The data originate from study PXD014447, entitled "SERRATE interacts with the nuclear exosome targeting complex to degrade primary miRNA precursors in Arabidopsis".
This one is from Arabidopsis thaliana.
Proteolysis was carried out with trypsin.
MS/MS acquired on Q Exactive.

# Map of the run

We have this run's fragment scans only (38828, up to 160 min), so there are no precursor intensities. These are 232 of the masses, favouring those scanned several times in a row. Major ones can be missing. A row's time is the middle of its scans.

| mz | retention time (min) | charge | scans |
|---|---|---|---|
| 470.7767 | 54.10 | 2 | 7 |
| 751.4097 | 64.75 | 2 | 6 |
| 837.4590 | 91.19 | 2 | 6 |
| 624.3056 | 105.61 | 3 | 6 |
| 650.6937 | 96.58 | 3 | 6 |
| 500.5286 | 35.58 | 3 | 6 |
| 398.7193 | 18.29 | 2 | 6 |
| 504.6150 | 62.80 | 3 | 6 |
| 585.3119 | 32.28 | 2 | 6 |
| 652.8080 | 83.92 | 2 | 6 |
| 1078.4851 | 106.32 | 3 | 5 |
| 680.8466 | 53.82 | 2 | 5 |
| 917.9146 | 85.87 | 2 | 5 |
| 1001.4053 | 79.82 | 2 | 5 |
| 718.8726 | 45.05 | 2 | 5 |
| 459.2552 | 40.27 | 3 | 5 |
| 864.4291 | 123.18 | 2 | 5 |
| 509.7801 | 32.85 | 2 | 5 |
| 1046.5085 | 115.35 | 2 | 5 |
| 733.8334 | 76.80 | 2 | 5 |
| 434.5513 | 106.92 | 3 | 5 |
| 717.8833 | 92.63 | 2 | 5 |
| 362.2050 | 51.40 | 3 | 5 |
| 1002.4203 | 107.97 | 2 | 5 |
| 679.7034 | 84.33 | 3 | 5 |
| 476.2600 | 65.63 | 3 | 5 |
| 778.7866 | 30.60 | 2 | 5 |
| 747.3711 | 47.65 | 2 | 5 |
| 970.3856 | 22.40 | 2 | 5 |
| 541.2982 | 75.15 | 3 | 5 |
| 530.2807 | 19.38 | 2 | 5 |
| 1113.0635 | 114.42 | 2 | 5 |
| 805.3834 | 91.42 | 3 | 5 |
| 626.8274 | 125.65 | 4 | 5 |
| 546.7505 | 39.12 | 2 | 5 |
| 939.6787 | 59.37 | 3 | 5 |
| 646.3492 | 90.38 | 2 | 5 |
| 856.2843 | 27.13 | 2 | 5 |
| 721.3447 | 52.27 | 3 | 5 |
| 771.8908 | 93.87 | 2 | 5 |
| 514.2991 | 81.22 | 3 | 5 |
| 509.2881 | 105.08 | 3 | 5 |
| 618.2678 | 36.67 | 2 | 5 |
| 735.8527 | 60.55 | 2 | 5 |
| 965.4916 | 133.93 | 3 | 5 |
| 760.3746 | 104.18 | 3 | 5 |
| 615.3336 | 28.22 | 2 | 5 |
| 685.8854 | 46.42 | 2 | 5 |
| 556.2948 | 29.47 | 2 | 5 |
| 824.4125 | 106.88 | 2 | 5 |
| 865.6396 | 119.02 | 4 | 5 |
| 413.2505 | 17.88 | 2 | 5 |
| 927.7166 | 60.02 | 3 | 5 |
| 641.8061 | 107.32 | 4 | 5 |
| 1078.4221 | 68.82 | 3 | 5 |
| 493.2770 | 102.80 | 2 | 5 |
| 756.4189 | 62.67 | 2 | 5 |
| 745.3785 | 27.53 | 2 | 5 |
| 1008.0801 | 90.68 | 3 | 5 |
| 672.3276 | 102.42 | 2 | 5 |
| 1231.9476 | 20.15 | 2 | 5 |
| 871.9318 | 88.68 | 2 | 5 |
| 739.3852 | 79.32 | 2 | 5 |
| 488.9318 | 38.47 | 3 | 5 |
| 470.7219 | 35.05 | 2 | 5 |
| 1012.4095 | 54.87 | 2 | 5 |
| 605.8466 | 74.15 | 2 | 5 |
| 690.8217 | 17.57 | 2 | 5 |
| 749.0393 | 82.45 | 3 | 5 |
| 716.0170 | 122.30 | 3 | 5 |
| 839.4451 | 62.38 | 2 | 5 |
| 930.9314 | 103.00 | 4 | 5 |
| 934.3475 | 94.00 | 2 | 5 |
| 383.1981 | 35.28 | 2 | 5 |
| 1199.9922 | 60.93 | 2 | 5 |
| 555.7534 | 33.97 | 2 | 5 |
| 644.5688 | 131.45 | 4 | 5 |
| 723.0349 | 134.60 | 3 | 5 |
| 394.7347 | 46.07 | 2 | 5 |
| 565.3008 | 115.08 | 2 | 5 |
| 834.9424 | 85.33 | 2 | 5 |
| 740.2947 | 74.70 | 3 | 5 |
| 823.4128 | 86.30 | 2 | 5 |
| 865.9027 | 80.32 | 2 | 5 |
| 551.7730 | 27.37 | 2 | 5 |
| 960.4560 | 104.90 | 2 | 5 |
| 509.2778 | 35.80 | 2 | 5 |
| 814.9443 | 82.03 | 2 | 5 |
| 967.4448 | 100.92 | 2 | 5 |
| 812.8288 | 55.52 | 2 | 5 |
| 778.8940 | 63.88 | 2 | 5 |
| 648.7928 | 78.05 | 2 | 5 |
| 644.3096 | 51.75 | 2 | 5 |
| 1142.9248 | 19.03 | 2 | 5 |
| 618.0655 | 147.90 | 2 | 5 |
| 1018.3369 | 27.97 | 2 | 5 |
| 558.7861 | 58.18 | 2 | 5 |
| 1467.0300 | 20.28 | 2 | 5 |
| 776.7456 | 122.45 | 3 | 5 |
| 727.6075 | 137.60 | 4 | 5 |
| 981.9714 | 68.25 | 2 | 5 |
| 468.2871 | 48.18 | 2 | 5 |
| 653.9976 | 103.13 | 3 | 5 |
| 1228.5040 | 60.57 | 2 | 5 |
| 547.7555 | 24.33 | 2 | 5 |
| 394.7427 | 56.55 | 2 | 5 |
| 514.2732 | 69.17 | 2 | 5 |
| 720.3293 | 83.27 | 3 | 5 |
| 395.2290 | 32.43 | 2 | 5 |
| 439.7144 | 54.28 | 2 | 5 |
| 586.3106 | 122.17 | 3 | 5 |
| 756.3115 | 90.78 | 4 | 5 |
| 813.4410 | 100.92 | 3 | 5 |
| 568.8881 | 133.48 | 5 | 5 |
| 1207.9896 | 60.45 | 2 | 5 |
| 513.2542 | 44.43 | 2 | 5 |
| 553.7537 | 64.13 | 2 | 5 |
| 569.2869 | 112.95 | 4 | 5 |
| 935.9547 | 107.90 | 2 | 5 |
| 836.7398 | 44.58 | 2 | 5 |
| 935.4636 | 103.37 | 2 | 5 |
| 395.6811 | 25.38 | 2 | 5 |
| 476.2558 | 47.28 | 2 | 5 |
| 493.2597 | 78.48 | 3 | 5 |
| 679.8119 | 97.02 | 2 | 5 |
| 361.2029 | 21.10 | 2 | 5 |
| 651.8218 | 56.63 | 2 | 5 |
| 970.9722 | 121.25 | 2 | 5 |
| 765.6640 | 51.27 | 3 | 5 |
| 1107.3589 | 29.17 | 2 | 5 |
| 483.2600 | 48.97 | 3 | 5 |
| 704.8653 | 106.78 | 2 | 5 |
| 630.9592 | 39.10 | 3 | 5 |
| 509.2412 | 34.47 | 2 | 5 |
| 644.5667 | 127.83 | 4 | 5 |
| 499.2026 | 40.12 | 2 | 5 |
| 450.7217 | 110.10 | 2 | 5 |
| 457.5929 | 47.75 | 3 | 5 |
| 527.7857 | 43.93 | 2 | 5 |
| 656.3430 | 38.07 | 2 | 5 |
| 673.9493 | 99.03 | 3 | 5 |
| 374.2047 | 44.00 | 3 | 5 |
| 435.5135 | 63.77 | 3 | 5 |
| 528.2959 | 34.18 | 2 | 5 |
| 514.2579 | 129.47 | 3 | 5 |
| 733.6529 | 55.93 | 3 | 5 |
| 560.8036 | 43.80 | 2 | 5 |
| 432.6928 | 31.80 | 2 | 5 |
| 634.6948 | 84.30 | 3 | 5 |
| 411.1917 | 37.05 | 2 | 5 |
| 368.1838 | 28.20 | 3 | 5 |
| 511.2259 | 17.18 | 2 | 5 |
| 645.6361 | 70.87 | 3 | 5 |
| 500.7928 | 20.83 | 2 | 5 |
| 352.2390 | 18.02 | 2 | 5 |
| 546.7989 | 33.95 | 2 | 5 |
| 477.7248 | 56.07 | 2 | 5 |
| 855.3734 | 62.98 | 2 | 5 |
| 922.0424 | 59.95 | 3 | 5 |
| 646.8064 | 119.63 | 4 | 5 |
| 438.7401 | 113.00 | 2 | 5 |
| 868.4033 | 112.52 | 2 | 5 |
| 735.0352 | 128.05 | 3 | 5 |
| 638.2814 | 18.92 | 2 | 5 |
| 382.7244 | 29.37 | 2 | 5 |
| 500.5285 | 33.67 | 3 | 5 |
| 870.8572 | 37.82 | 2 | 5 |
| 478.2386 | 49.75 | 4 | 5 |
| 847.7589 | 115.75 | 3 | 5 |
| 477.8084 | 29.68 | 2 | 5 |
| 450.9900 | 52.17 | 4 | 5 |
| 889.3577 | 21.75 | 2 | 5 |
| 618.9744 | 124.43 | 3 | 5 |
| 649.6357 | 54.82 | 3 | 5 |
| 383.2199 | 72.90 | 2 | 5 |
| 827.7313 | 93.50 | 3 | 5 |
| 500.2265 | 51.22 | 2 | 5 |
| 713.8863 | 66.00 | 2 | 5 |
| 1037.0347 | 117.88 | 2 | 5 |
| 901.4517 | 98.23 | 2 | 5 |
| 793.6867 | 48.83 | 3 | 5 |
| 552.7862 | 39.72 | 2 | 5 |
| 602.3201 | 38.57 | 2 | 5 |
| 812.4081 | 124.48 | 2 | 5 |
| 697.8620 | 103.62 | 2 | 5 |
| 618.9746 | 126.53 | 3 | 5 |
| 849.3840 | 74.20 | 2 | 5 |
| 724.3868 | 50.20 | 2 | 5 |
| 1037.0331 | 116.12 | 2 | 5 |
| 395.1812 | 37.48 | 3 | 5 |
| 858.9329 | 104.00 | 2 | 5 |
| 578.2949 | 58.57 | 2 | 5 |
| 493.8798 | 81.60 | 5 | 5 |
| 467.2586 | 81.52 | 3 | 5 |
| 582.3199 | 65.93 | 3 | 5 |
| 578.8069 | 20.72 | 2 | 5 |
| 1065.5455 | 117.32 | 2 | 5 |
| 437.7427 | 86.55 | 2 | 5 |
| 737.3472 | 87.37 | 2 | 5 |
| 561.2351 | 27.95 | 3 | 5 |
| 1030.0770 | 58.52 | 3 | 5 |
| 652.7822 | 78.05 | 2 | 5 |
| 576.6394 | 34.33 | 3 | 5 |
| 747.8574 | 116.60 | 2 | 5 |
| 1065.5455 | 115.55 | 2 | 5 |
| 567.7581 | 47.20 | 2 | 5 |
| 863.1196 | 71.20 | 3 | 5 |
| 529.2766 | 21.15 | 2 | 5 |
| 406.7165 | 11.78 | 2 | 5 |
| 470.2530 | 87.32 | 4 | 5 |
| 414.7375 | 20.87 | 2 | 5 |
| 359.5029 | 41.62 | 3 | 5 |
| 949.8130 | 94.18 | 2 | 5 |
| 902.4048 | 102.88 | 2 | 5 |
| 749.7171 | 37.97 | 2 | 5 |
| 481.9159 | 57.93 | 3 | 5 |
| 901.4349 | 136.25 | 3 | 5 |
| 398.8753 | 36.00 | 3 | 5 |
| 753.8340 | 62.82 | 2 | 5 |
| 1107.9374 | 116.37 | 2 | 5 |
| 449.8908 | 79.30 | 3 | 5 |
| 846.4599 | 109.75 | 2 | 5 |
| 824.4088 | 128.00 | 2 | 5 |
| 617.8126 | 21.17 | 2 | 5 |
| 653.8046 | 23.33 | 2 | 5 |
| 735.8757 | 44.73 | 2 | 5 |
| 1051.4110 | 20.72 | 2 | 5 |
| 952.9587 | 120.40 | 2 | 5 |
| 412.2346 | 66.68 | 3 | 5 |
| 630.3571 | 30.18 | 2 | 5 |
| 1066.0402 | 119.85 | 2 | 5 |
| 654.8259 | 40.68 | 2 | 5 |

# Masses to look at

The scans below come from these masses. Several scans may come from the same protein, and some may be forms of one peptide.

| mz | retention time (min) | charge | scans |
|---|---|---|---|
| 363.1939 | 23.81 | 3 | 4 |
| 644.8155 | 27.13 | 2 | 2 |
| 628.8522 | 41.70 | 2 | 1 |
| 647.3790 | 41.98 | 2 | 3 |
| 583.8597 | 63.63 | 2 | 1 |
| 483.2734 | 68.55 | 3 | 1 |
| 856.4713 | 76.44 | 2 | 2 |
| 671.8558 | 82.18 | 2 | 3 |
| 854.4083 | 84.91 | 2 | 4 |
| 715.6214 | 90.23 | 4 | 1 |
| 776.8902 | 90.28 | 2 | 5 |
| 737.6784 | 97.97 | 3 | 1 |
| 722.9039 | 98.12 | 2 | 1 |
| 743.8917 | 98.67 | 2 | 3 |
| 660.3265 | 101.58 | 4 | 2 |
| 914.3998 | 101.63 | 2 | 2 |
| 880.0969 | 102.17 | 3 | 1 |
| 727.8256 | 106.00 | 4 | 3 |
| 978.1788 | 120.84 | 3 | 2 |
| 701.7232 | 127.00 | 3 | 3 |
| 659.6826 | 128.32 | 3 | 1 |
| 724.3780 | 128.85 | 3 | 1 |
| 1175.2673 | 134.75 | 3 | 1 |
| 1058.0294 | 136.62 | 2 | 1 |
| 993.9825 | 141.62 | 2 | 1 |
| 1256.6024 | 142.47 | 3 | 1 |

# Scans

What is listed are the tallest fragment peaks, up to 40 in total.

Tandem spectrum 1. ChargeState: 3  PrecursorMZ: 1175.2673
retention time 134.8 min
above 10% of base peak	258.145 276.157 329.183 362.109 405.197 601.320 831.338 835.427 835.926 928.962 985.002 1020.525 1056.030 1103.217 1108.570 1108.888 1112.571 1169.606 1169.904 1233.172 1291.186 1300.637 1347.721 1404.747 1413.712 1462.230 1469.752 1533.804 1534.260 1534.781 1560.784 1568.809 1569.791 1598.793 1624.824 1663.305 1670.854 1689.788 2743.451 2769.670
Assignment: TVQEEEDLDKLLAALGETPAAERPASSTPVEEK 90%
Protein: Eukaryotic translation initiation factor 5B (AT9943_LOCUS5686, A0A7G2E3E1)
Fragment assignments: {"258.145": "y2-H2O", "276.157": "y2", "329.183": "b3", "405.197": "y3", "601.320": "y5", "831.338": "b7", "835.427": "y16^2+", "835.926": "y16^2+ isotope", "985.002": "y19^2+", "1020.525": "y20^2+", "1056.030": "y21^2+", "1112.571": "y22^2+", "1169.606": "parent-NH3^3+", "1233.172": "y24^2+", "1300.637": "b11", "1404.747": "y27^2+", "1413.712": "b12", "1462.230": "b28^2+", "1533.804": "y29^2+", "1568.809": "y15", "1624.824": "b31^2+"}

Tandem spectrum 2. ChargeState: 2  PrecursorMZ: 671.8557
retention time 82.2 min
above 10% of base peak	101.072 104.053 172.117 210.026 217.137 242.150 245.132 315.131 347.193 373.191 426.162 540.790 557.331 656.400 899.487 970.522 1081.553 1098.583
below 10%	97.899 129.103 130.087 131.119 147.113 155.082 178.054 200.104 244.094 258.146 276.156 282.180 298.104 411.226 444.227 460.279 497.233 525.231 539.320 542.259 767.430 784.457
Assignment: MLQADQVPLAEK 99%
Protein: N-terminal acetyltransferase A complex auxiliary subunit NAA15 (NAA15, Q8VZM1)
Fragment assignments: {"101.072": "Q immonium", "104.053": "M immonium", "129.103": "y1-H2O", "130.087": "y1-NH3", "147.113": "y1", "200.104": "int QA", "217.137": "a2", "242.150": "int LQ", "244.094": "int DQ", "245.132": "b2", "258.146": "y2-H2O", "276.156": "y2", "282.180": "int PLA", "315.131": "int QAD", "347.193": "y3", "373.191": "b3", "411.226": "int PLAE", "444.227": "b4", "460.279": "y4", "539.320": "y5-H2O", "540.790": "y10-H2O^2+", "557.331": "y5", "656.400": "y6", "767.430": "y7-NH3", "784.457": "y7", "899.487": "y8", "970.522": "y9", "1081.553": "y10-NH3", "1098.583": "y10"}

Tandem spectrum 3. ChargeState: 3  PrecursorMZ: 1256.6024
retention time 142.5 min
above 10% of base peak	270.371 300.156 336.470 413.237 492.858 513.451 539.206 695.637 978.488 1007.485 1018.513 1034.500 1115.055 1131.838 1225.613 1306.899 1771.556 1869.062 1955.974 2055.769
Assignment: AVEILEAYEGTLEDDYPPENELIEHTEMILYK isolated at M+1 60%
Protein: N-terminal acetyltransferase A complex auxiliary subunit NAA15 (NAA15, Q8VZM1), if the peptide is right
Fragment assignments: {"300.156": "b3", "413.237": "b4", "978.488": "y16^2+", "1018.513": "b9", "1955.974": "y16"}

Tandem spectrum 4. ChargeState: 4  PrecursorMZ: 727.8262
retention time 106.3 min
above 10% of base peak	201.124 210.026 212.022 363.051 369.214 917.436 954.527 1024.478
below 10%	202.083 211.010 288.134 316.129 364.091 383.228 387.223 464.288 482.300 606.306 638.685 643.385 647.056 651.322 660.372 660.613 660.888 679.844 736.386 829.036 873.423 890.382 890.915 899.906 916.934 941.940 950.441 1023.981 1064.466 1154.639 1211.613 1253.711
Assignment: no reliable match

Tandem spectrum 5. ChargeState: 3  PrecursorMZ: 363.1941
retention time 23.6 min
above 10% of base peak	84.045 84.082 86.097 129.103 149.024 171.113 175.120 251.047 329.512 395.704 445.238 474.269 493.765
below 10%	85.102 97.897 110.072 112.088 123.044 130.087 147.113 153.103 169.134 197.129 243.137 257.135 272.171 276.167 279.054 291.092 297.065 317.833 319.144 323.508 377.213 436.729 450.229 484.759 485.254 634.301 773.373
Assignment: TPVRC(cam)PTTR 99%
Protein: Subtilisin-like protease SBT1.6 (SBT1.6, O49607)
Fragment assignments: {"112.088": "R-NH3 immonium", "169.134": "int PV-CO", "171.113": "a2", "175.120": "y1", "197.129": "int PV", "276.167": "y2", "329.512": "y8^3+", "377.213": "y3", "395.704": "y6^2+", "436.729": "y7-NH3^2+", "445.238": "y7^2+", "474.269": "y4", "484.759": "y8-H2O^2+", "485.254": "y8-NH3^2+", "493.765": "y8^2+", "634.301": "y5", "773.373": "y6-NH3"}

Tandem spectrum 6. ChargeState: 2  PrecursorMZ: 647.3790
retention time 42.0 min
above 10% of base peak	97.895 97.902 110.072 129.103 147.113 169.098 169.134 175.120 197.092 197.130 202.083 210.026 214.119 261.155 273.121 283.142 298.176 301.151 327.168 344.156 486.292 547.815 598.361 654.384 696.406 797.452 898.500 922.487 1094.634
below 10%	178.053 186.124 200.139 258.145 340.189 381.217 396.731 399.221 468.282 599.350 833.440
Assignment: KAPVTTPPLQNK 99%
Protein: AT5g04600/T32M21_200 (T32M21_200, Q9LZ65)
Fragment assignments: {"129.103": "y1-H2O", "147.113": "y1", "200.139": "b2", "261.155": "y2", "298.176": "int PVT", "340.189": "y6-NH3^2+", "396.731": "b8^2+", "399.221": "int PVTT", "547.815": "y10^2+", "598.361": "b6", "599.350": "y5", "696.406": "y6", "797.452": "y7", "898.500": "y8", "1094.634": "y10"}

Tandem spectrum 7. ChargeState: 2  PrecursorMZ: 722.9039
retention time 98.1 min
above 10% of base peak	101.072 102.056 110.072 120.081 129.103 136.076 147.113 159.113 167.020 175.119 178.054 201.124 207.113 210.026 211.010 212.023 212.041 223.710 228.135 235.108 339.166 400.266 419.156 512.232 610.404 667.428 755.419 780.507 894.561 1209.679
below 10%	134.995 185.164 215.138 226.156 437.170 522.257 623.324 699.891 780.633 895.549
Assignment: SFSDLNLGPIPKR isolated at M+1 99%
Protein: Subtilisin-like protease SBT1.6 (SBT1.6, O49607)
Fragment assignments: {"120.081": "F immonium", "175.119": "y1", "207.113": "a2", "226.156": "int PK", "228.135": "int LN", "235.108": "b2", "400.266": "y3", "419.156": "b4-H2O", "437.170": "b4", "610.404": "y5", "667.428": "y6", "780.507": "y7", "894.561": "y8", "1209.679": "y11"}

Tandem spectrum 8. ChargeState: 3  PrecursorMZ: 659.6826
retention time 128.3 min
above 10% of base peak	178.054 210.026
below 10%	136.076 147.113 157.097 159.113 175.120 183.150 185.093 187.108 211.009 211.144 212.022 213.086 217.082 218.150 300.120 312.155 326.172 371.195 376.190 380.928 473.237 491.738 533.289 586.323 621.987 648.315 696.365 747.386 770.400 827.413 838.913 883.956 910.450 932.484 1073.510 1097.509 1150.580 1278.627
Assignment: IPLDFLQDENFKEAVAK 99%
Protein: N-terminal acetyltransferase A complex auxiliary subunit NAA15 (NAA15, Q8VZM1)
Fragment assignments: {"147.113": "y1", "159.113": "y3^2+", "183.150": "a2", "211.144": "b2", "218.150": "y2", "586.323": "b5", "621.987": "y16^3+", "696.365": "y12^2+", "827.413": "y14^2+", "883.956": "y15^2+", "932.484": "y16^2+", "1150.580": "y10", "1278.627": "y11"}
Likely also present: SPDVFDNKYYVDLMNR [z=3] - y1 175.120, b2 185.093, b3 300.120, y4 533.289, y5 648.315, y6 747.386, y7 910.450, y8 1073.510

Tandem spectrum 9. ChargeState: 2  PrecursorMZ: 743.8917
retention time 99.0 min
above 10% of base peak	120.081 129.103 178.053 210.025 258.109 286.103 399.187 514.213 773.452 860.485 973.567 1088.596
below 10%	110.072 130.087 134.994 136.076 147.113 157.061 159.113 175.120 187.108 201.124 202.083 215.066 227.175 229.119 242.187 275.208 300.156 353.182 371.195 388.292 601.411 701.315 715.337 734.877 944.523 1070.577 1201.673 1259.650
Assignment: (ac)-GDAIDLSGDGGVLKK 99%
Protein: Peptidyl-prolyl cis-trans isomerase FKBP20-1 (FKBP20-1, Q9M2S7)
Fragment assignments: {"129.103": "y1-H2O", "130.087": "y1-NH3", "147.113": "y1", "201.124": "int LS", "215.066": "b2", "229.119": "int ID", "242.187": "int LK", "258.109": "a3", "275.208": "y2", "286.103": "b3", "300.156": "int DAI", "371.195": "a4", "388.292": "y3", "399.187": "b4", "514.213": "b5", "773.452": "y8", "860.485": "y9", "973.567": "y10", "1070.577": "y11-H2O", "1088.596": "y11", "1201.673": "y12"}

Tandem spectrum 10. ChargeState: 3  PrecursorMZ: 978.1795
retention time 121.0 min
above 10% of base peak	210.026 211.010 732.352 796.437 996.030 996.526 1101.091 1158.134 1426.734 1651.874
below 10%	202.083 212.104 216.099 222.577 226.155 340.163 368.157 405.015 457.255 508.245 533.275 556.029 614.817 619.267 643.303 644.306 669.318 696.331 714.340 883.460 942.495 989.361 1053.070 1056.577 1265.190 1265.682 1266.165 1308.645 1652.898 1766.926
Assignment: ASASSSQLPLPQNPKPSADFLPLEGGPAR 90%
Protein: AT5g04600/T32M21_200 (T32M21_200, Q9LZ65)
Fragment assignments: {"212.104": "b3-H2O", "216.099": "int SQ", "226.155": "int PK", "340.163": "int PQN", "457.255": "y5", "619.267": "b7", "714.340": "b8-H2O", "732.352": "b8", "796.437": "y8", "883.460": "y17^2+", "942.495": "b10", "996.030": "y19^2+", "996.526": "y19^2+ isotope", "1056.577": "y10", "1101.091": "y21^2+", "1265.190": "y24^2+", "1265.682": "y24^2+ isotope", "1426.734": "y14", "1651.874": "y16"}

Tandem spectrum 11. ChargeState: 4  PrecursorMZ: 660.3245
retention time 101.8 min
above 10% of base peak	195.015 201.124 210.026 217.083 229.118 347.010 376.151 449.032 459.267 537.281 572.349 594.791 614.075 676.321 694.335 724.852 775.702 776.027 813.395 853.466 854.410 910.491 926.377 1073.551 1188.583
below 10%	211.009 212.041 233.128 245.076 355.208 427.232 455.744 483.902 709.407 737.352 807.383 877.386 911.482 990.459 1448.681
Assignment: SLIDESTGKSATPYDYGSGHLNLGR 99%
Protein: Subtilisin-like protease SBT1.6 (SBT1.6, O49607)
Fragment assignments: {"201.124": "b2", "217.083": "int ES", "229.118": "int ID", "245.076": "int DE", "355.208": "y6^2+", "376.151": "int PYD", "427.232": "y8^2+", "455.744": "y9^2+", "459.267": "y4", "537.281": "y10^2+", "572.349": "y5", "594.791": "y11^2+", "676.321": "y12^2+", "694.335": "y20^3+", "709.407": "y6", "724.852": "y13^2+", "737.352": "y21^3+", "775.702": "y22^3+", "813.395": "y23^3+", "853.466": "y8", "854.410": "y16^2+", "910.491": "y9", "1073.551": "y10", "1188.583": "y11", "1448.681": "y13"}

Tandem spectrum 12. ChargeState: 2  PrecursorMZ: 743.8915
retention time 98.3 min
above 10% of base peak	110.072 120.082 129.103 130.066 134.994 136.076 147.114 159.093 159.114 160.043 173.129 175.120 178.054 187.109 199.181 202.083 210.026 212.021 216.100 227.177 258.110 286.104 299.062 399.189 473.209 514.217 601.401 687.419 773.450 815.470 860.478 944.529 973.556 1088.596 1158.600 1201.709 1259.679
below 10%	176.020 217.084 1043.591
Same precursor as scan 9. Recurring here: scan 9's b3, b4, b5, y1, y8, y9, y10 and y11.
Assignment: (ac)-GDAIDLSGDGGVLKK 99%
Protein: Peptidyl-prolyl cis-trans isomerase FKBP20-1 (FKBP20-1, Q9M2S7)
Fragment assignments: {"129.103": "y1-H2O", "147.114": "y1", "258.110": "a3", "286.104": "b3", "399.189": "b4", "514.217": "b5", "601.401": "y6", "773.450": "y8", "860.478": "y9", "973.556": "y10", "1088.596": "y11"}

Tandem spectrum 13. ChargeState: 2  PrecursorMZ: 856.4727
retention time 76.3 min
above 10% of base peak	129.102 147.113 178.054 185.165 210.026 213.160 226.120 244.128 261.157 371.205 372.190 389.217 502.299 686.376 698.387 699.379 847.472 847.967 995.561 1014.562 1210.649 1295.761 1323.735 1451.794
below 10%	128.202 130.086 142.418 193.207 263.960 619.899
Assignment: VLEAERPSISQLQNK 99%
Protein: N-terminal acetyltransferase A complex auxiliary subunit NAA15 (NAA15, Q8VZM1)
Fragment assignments: {"129.102": "y1-H2O", "130.086": "y1-NH3", "147.113": "y1", "185.165": "a2", "213.160": "b2", "244.128": "y2-NH3", "261.157": "y2", "371.205": "y3-H2O", "372.190": "y3-NH3", "389.217": "y3", "502.299": "y4", "698.387": "b6", "699.379": "y6-H2O", "847.472": "parent-H2O^2+", "847.967": "parent-NH3^2+", "995.561": "b9", "1014.562": "y9", "1210.649": "b11", "1323.735": "b12", "1451.794": "b13"}

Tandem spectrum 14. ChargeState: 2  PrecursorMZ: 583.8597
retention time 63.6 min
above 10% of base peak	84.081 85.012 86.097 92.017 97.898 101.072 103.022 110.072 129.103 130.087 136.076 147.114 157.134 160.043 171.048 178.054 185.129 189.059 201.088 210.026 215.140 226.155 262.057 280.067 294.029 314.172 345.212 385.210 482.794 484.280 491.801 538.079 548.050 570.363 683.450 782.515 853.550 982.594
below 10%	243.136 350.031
Assignment: AIEAVLPKPTK 99%
Protein: Chaperone protein dnaJ 2 (ATJ2, P42825)
Fragment assignments: {"84.081": "K-NH3 immonium", "86.097": "L/I immonium", "129.103": "y1-H2O", "130.087": "y1-NH3", "147.114": "y1", "157.134": "a2", "185.129": "b2", "201.088": "int EA", "215.140": "int IE-CO", "226.155": "int PK", "243.136": "int IE", "314.172": "b3", "345.212": "y3", "385.210": "b4", "482.794": "y9-H2O^2+", "484.280": "b5", "491.801": "y9^2+", "570.363": "y5", "683.450": "y6", "782.515": "y7", "853.550": "y8", "982.594": "y9"}

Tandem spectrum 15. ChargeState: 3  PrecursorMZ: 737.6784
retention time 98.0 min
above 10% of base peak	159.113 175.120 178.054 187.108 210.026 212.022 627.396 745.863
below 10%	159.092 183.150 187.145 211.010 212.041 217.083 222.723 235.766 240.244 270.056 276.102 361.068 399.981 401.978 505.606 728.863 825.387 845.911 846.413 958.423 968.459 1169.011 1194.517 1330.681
Assignment: SGMSSASLC(cam)MENTLDPKQVR 90%
Protein: Subtilisin-like protease SBT1.6 (SBT1.6, O49607)
Fragment assignments: {"175.120": "y1", "276.102": "b3", "627.396": "y5", "745.863": "y12^2+", "845.911": "y14^2+", "846.413": "y14^2+ isotope", "968.459": "y17^2+", "1330.681": "y11"}

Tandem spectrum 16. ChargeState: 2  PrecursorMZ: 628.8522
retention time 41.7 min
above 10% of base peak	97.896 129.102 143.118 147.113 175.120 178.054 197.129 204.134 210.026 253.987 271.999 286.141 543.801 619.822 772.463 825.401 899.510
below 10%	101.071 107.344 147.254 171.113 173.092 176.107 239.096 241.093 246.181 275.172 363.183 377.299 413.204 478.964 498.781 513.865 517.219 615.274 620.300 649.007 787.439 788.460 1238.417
Assignment: GIDAQKANIAAGK 99%
Protein: T-complex protein 1 subunit epsilon (CCT5, O04450)
Fragment assignments: {"101.071": "Q immonium", "129.102": "y1-H2O", "143.118": "a2", "147.113": "y1", "171.113": "b2", "204.134": "y2", "275.172": "y3", "286.141": "b3", "543.801": "y11^2+", "772.463": "y8"}

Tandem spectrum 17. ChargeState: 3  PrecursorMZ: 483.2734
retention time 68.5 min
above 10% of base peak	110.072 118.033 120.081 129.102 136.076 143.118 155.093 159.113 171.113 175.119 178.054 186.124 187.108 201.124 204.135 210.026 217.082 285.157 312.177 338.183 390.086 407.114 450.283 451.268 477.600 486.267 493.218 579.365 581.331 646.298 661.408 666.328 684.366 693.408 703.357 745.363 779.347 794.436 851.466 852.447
Assignment: VGRLEEANKLYR 99%
Protein: N-terminal acetyltransferase A complex auxiliary subunit NAA15 (NAA15, Q8VZM1)
Fragment assignments: {"129.102": "a2", "136.076": "Y immonium", "175.119": "y1", "338.183": "y2", "451.268": "y3", "477.600": "parent-NH3^3+", "579.365": "y4", "684.366": "b6", "693.408": "y5"}

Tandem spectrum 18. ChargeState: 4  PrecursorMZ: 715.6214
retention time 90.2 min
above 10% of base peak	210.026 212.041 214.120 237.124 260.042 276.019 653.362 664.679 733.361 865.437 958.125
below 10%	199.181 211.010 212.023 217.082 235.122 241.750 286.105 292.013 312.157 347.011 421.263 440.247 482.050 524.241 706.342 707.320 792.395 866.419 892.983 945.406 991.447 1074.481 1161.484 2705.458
Assignment: NVKPVDPDPHGQKLIQVEEPMAEASK isolated at M+3 60%
Protein: N-terminal acetyltransferase A complex auxiliary subunit NAA15 (NAA15, Q8VZM1), if the peptide is right
Fragment assignments: {"214.120": "b2", "312.157": "int PVD", "421.263": "b4-H2O", "653.362": "b6", "664.679": "y18^3+", "733.361": "y7", "865.437": "b8", "991.447": "y9"}

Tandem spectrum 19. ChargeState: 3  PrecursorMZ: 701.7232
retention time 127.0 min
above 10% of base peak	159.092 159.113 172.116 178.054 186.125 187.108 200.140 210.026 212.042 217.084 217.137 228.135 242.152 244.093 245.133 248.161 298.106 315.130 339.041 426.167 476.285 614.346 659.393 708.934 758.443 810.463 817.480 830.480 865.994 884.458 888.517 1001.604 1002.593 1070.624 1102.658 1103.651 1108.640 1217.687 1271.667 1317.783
Assignment: MLQADQVPLAEKTAVLFTK 90%
Protein: N-terminal acetyltransferase A complex auxiliary subunit NAA15 (NAA15, Q8VZM1)
Fragment assignments: {"217.137": "a2", "245.133": "b2", "248.161": "y2", "315.130": "int QAD", "659.393": "y12^2+", "708.934": "y13^2+", "830.480": "y15^2+", "865.994": "y16^2+", "1317.783": "y12"}
Likely also present: GKDTIADIITSIR [z=2] - b2 186.125, y4 476.285, y7 817.480, y8 888.517, y9 1001.604, y10 1102.658, y11 1217.687

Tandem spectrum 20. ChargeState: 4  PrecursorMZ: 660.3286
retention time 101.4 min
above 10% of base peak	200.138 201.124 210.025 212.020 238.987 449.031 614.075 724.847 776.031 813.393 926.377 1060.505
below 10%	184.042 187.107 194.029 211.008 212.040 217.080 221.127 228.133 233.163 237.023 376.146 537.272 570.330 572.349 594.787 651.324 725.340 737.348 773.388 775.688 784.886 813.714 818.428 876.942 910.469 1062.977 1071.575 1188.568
Same precursor as scan 11 and at about the same time. Recurring here: that scan's y5, y10^2+, y11, y11^2+, y13^2+, y21^3+, y22^3+ and y23^3+.
Assignment: SLIDESTGKSATPYDYGSGHLNLGR 90%
Protein: Subtilisin-like protease SBT1.6 (SBT1.6, O49607)
Fragment assignments: {"201.124": "b2", "537.272": "y10^2+", "572.349": "y5", "594.787": "y11^2+", "724.847": "y13^2+", "737.348": "y21^3+", "775.688": "y22^3+", "813.393": "y23^3+", "910.469": "y9", "1188.568": "y11"}

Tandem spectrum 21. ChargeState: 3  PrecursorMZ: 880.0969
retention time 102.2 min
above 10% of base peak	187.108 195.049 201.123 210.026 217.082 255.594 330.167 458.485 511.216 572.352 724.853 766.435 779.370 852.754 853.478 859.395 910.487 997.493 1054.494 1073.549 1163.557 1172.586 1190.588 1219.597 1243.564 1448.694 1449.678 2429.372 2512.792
The same neutral mass as scan 11, in a different charge state and at about the same time. The peaks in common include scan 11's b2, y5, y9, y10, y13 and y13^2+.
Assignment: SLIDESTGKSATPYDYGSGHLNLGR 90%
Protein: Subtilisin-like protease SBT1.6 (SBT1.6, O49607)
Fragment assignments: {"201.123": "b2", "217.082": "int ES", "572.352": "y5", "724.853": "y13^2+", "766.435": "y7", "910.487": "y9", "997.493": "y19^2+", "1073.549": "y10", "1172.586": "b12-H2O", "1190.588": "b12", "1219.597": "y23^2+", "1448.694": "y13"}

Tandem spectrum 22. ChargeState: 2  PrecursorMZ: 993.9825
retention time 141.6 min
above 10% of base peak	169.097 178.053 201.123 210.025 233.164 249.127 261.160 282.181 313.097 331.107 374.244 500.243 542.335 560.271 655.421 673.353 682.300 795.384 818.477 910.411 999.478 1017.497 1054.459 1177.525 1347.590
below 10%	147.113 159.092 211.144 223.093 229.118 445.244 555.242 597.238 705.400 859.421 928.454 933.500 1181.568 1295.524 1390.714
Assignment: FLLPALYDPTTSAC(cam)STMV 90%
Protein: Protein EXORDIUM (EXO, Q9ZPE7)
Fragment assignments: {"169.097": "int PA", "211.144": "int LP", "233.164": "a2", "249.127": "y2", "261.160": "b2", "282.181": "int LPA", "374.244": "b3", "445.244": "int PALY", "542.335": "b5", "560.271": "int PALYD", "597.238": "y5", "655.421": "b6", "818.477": "b7", "933.500": "b8", "1054.459": "y10", "1390.714": "b13"}

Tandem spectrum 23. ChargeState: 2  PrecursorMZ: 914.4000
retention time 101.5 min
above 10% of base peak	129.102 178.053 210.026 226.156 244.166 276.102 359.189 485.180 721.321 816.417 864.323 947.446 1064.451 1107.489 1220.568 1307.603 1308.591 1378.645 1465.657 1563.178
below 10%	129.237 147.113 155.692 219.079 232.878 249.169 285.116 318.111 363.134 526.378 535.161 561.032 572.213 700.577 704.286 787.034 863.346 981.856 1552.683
Compared with scan 15, the neutral mass is about 383.23 Da lighter. Recurring here: that scan's b3. Moved by the same mass: scan 15's y5 to 244.166 (y2 here), y11 to 947.446 (y8 here).
Assignment: SGMSSASLC(cam)MENTLDPK 99%
Protein: Subtilisin-like protease SBT1.6 (SBT1.6, O49607)
Fragment assignments: {"129.102": "y1-H2O", "147.113": "y1", "219.079": "int MS", "226.156": "y2-H2O", "244.166": "y2", "276.102": "b3", "359.189": "y3", "363.134": "b4", "721.321": "b8", "816.417": "y7", "863.346": "b9-H2O", "947.446": "y8", "1107.489": "y9", "1220.568": "y10", "1307.603": "y11", "1378.645": "y12", "1465.657": "y13", "1552.683": "y14"}

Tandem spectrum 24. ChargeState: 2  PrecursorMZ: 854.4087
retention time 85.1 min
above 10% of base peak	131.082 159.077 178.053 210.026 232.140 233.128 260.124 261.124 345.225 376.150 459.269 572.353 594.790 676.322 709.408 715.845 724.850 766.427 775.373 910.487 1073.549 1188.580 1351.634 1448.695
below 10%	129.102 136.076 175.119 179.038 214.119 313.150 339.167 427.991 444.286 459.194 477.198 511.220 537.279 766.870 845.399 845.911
Against scan 21, the neutral mass is about 930.47 Da lighter. Recurring here: that scan's y5, y7, y9, y10, y13 and y13^2+. Moved by the same mass: that scan's b12 to 260.124 (b3 here).
Assignment: SATPYDYGSGHLNLGR 99%
Protein: Subtilisin-like protease SBT1.6 (SBT1.6, O49607)
Fragment assignments: {"131.082": "a2", "136.076": "Y immonium", "159.077": "b2", "175.119": "y1", "232.140": "y2", "233.128": "int PY-CO", "260.124": "b3", "261.124": "int PY", "339.167": "b4-H2O", "345.225": "y3", "376.150": "int PYD", "459.269": "y4", "477.198": "int TPYD", "537.279": "y10^2+", "572.353": "y5", "594.790": "y11^2+", "676.322": "y12^2+", "709.408": "y6", "715.845": "y13-H2O^2+", "724.850": "y13^2+", "766.427": "y7", "775.373": "y14^2+", "845.399": "parent-H2O^2+", "910.487": "y9", "1073.549": "y10", "1188.580": "y11", "1351.634": "y12", "1448.695": "y13"}

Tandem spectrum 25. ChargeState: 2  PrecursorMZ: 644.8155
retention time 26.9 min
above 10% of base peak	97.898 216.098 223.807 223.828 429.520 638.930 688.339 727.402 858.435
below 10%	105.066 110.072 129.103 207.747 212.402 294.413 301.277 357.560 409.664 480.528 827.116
Assignment: SQSQAVPGSSNAR 80%
Protein: Casein kinase 1-like protein 4 (CKL4, Q8LPI7), if the peptide is right
Fragment assignments: {"216.098": "b2", "688.339": "y7", "858.435": "y9"}

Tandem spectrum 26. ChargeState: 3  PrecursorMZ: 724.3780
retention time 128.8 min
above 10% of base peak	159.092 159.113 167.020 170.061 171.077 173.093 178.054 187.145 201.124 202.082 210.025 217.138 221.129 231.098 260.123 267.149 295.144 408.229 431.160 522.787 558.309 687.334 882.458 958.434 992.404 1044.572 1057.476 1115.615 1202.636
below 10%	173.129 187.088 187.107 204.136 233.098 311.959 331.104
Assignment: FFLMTESISAPTTEAEKLR 90%
Protein: N-terminal acetyltransferase A complex auxiliary subunit NAA15 (NAA15, Q8VZM1)
Fragment assignments: {"173.129": "int SI-CO", "201.124": "int SI", "231.098": "int TE", "233.098": "int MT", "267.149": "a2", "295.144": "b2", "408.229": "b3", "522.787": "y9^2+", "558.309": "y10^2+", "882.458": "y16^2+", "1044.572": "y9", "1115.615": "y10", "1202.636": "y11"}

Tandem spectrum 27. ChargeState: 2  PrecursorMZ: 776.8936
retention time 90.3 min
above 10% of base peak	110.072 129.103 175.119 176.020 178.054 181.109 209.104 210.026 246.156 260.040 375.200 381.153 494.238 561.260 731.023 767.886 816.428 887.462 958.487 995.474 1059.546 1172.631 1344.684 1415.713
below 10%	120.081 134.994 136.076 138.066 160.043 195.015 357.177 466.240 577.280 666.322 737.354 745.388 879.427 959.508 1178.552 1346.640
Assignment: HAGDLTAAAALADEAR 99%
Protein: N-terminal acetyltransferase A complex auxiliary subunit NAA15 (NAA15, Q8VZM1)
Fragment assignments: {"110.072": "H immonium", "175.119": "y1", "181.109": "a2", "209.104": "b2", "246.156": "y2", "357.177": "int AGDL", "375.200": "y3", "381.153": "b4", "466.240": "a5", "494.238": "b5", "561.260": "y5", "577.280": "b6-H2O", "666.322": "b7", "737.354": "b8", "745.388": "y7", "767.886": "parent-H2O^2+", "816.428": "y8", "879.427": "b10", "887.462": "y9", "958.487": "y10", "1059.546": "y11", "1172.631": "y12", "1344.684": "y14", "1415.713": "y15"}

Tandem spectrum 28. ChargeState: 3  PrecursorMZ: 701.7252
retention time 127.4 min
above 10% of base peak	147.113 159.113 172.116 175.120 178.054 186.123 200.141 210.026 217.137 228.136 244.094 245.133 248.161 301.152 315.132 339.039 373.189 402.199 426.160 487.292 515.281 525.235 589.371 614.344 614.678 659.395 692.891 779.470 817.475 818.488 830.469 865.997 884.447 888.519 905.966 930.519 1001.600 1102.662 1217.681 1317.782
Same precursor as scan 19 and at about the same time. Recurring here: that scan's b2, y2, y12, y12^2+, y15^2+ and y16^2+.
Assignment: MLQADQVPLAEKTAVLFTK 90%
Protein: N-terminal acetyltransferase A complex auxiliary subunit NAA15 (NAA15, Q8VZM1)
Fragment assignments: {"147.113": "y1", "217.137": "a2", "245.133": "b2", "248.161": "y2", "315.132": "int QAD", "373.189": "b3", "589.371": "y5-H2O", "659.395": "y12^2+", "779.470": "y7", "830.469": "y15^2+", "865.997": "y16^2+", "1317.782": "y12"}
Likely also present: GKDTIADIITSIR [z=2] - y1 175.120, b2 186.123, b3 301.152, b4 402.199, b5 515.281, y7 817.475, y8 888.519, y9 1001.600, y11 1217.681

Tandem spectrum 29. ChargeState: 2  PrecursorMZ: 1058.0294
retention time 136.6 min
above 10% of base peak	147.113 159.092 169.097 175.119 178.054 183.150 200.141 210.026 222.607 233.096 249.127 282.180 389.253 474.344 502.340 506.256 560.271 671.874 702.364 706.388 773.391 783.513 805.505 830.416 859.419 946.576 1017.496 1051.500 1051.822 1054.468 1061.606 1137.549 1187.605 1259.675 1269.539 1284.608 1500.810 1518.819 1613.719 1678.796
Against scan 22, the neutral mass is about 128.09 Da heavier. Shared peaks include that scan's y2. Moved by the same mass: that scan's b2 to 389.253 (b3 here), b3 to 502.340 (b4 here), b6 to 783.513 (b7 here), b7 to 946.576 (b8 here), b8 to 1061.606 (b9 here).
Assignment: KFLLPALYDPTTSAC(cam)STMV 90%
Protein: Protein EXORDIUM (EXO, Q9ZPE7)
Fragment assignments: {"249.127": "y2", "282.180": "int LPA", "389.253": "b3", "474.344": "a4", "502.340": "b4", "560.271": "int PALYD", "671.874": "b12-H2O^2+", "783.513": "b7", "946.576": "b8", "1061.606": "b9", "1500.810": "b14-H2O", "1518.819": "b14", "1613.719": "y15"}

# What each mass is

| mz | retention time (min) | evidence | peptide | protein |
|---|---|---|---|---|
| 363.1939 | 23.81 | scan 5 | TPVRC(cam)PTTR | SBT1.6 |
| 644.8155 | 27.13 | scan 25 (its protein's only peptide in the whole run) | SQSQAVPGSSNAR (uncertain) | CKL4, if the peptide is right (rests on one peptide) |
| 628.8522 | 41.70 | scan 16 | GIDAQKANIAAGK | CCT5 |
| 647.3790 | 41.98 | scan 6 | KAPVTTPPLQNK | AT5g04600/T32M21_200 (Q9LZ65) |
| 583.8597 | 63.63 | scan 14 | AIEAVLPKPTK | ATJ2 |
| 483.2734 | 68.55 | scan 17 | VGRLEEANKLYR | NAA15 |
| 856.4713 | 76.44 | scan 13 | VLEAERPSISQLQNK | NAA15 |
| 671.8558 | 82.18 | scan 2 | MLQADQVPLAEK | NAA15 |
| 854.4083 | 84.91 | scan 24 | SATPYDYGSGHLNLGR | SBT1.6 |
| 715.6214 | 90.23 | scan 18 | NVKPVDPDPHGQKLIQVEEPMAEASK isolated at M+3 (uncertain) | NAA15, if the peptide is right |
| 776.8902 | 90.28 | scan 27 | HAGDLTAAAALADEAR | NAA15 |
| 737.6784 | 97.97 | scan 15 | SGMSSASLC(cam)MENTLDPKQVR | SBT1.6 |
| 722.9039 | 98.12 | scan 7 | SFSDLNLGPIPKR isolated at M+1 | SBT1.6 |
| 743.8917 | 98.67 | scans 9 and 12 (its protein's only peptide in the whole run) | (ac)-GDAIDLSGDGGVLKK | FKBP20-1 (rests on one peptide) |
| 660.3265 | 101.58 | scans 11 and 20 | SLIDESTGKSATPYDYGSGHLNLGR | SBT1.6 |
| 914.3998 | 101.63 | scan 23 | SGMSSASLC(cam)MENTLDPK | SBT1.6 |
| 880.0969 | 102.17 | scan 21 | SLIDESTGKSATPYDYGSGHLNLGR | SBT1.6 |
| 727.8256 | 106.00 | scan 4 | unknown | - |
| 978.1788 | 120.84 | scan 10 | ASASSSQLPLPQNPKPSADFLPLEGGPAR | AT5g04600/T32M21_200 (Q9LZ65) |
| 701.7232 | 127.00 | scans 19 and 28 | MLQADQVPLAEKTAVLFTK | NAA15 |
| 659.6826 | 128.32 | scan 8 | IPLDFLQDENFKEAVAK | NAA15 |
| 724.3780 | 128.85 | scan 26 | FFLMTESISAPTTEAEKLR | NAA15 |
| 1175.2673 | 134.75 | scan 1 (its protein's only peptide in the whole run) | TVQEEEDLDKLLAALGETPAAERPASSTPVEEK | Eukaryotic translation initiation factor 5B (A0A7G2E3E1) (rests on one peptide) |
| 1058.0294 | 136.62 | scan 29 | KFLLPALYDPTTSAC(cam)STMV | EXO |
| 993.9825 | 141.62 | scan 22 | FLLPALYDPTTSAC(cam)STMV | EXO |
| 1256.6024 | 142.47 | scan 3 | AVEILEAYEGTLEDDYPPENELIEHTEMILYK isolated at M+1 (uncertain) | NAA15, if the peptide is right |

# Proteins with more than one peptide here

- Scans 2, 8, 13, 17, 19, 26, 27 and 28: 7 peptides of N-terminal acetyltransferase A complex auxiliary subunit NAA15 (NAA15, Q8VZM1). These scans cover residues 236-247, 304-320, 426-441, 458-476, 711-729 and 732-746 of its 897 residues. Scans 3 and 18 may belong here too.
- Scans 5, 7, 11, 15, 20, 21, 23 and 24: 6 peptides of Subtilisin-like protease SBT1.6 (SBT1.6, O49607). These scans cover residues 140-152, 374-393, 580-604 and 639-647 of its 764 residues.
- Scans 6 and 10: 2 peptides of AT5g04600/T32M21_200 (T32M21_200, Q9LZ65). These scans cover residues 18-58 of its 222 residues.
- Scans 22 and 29: 2 peptides of Protein EXORDIUM (EXO, Q9ZPE7). These scans cover residues 296-314 of its 314 residues.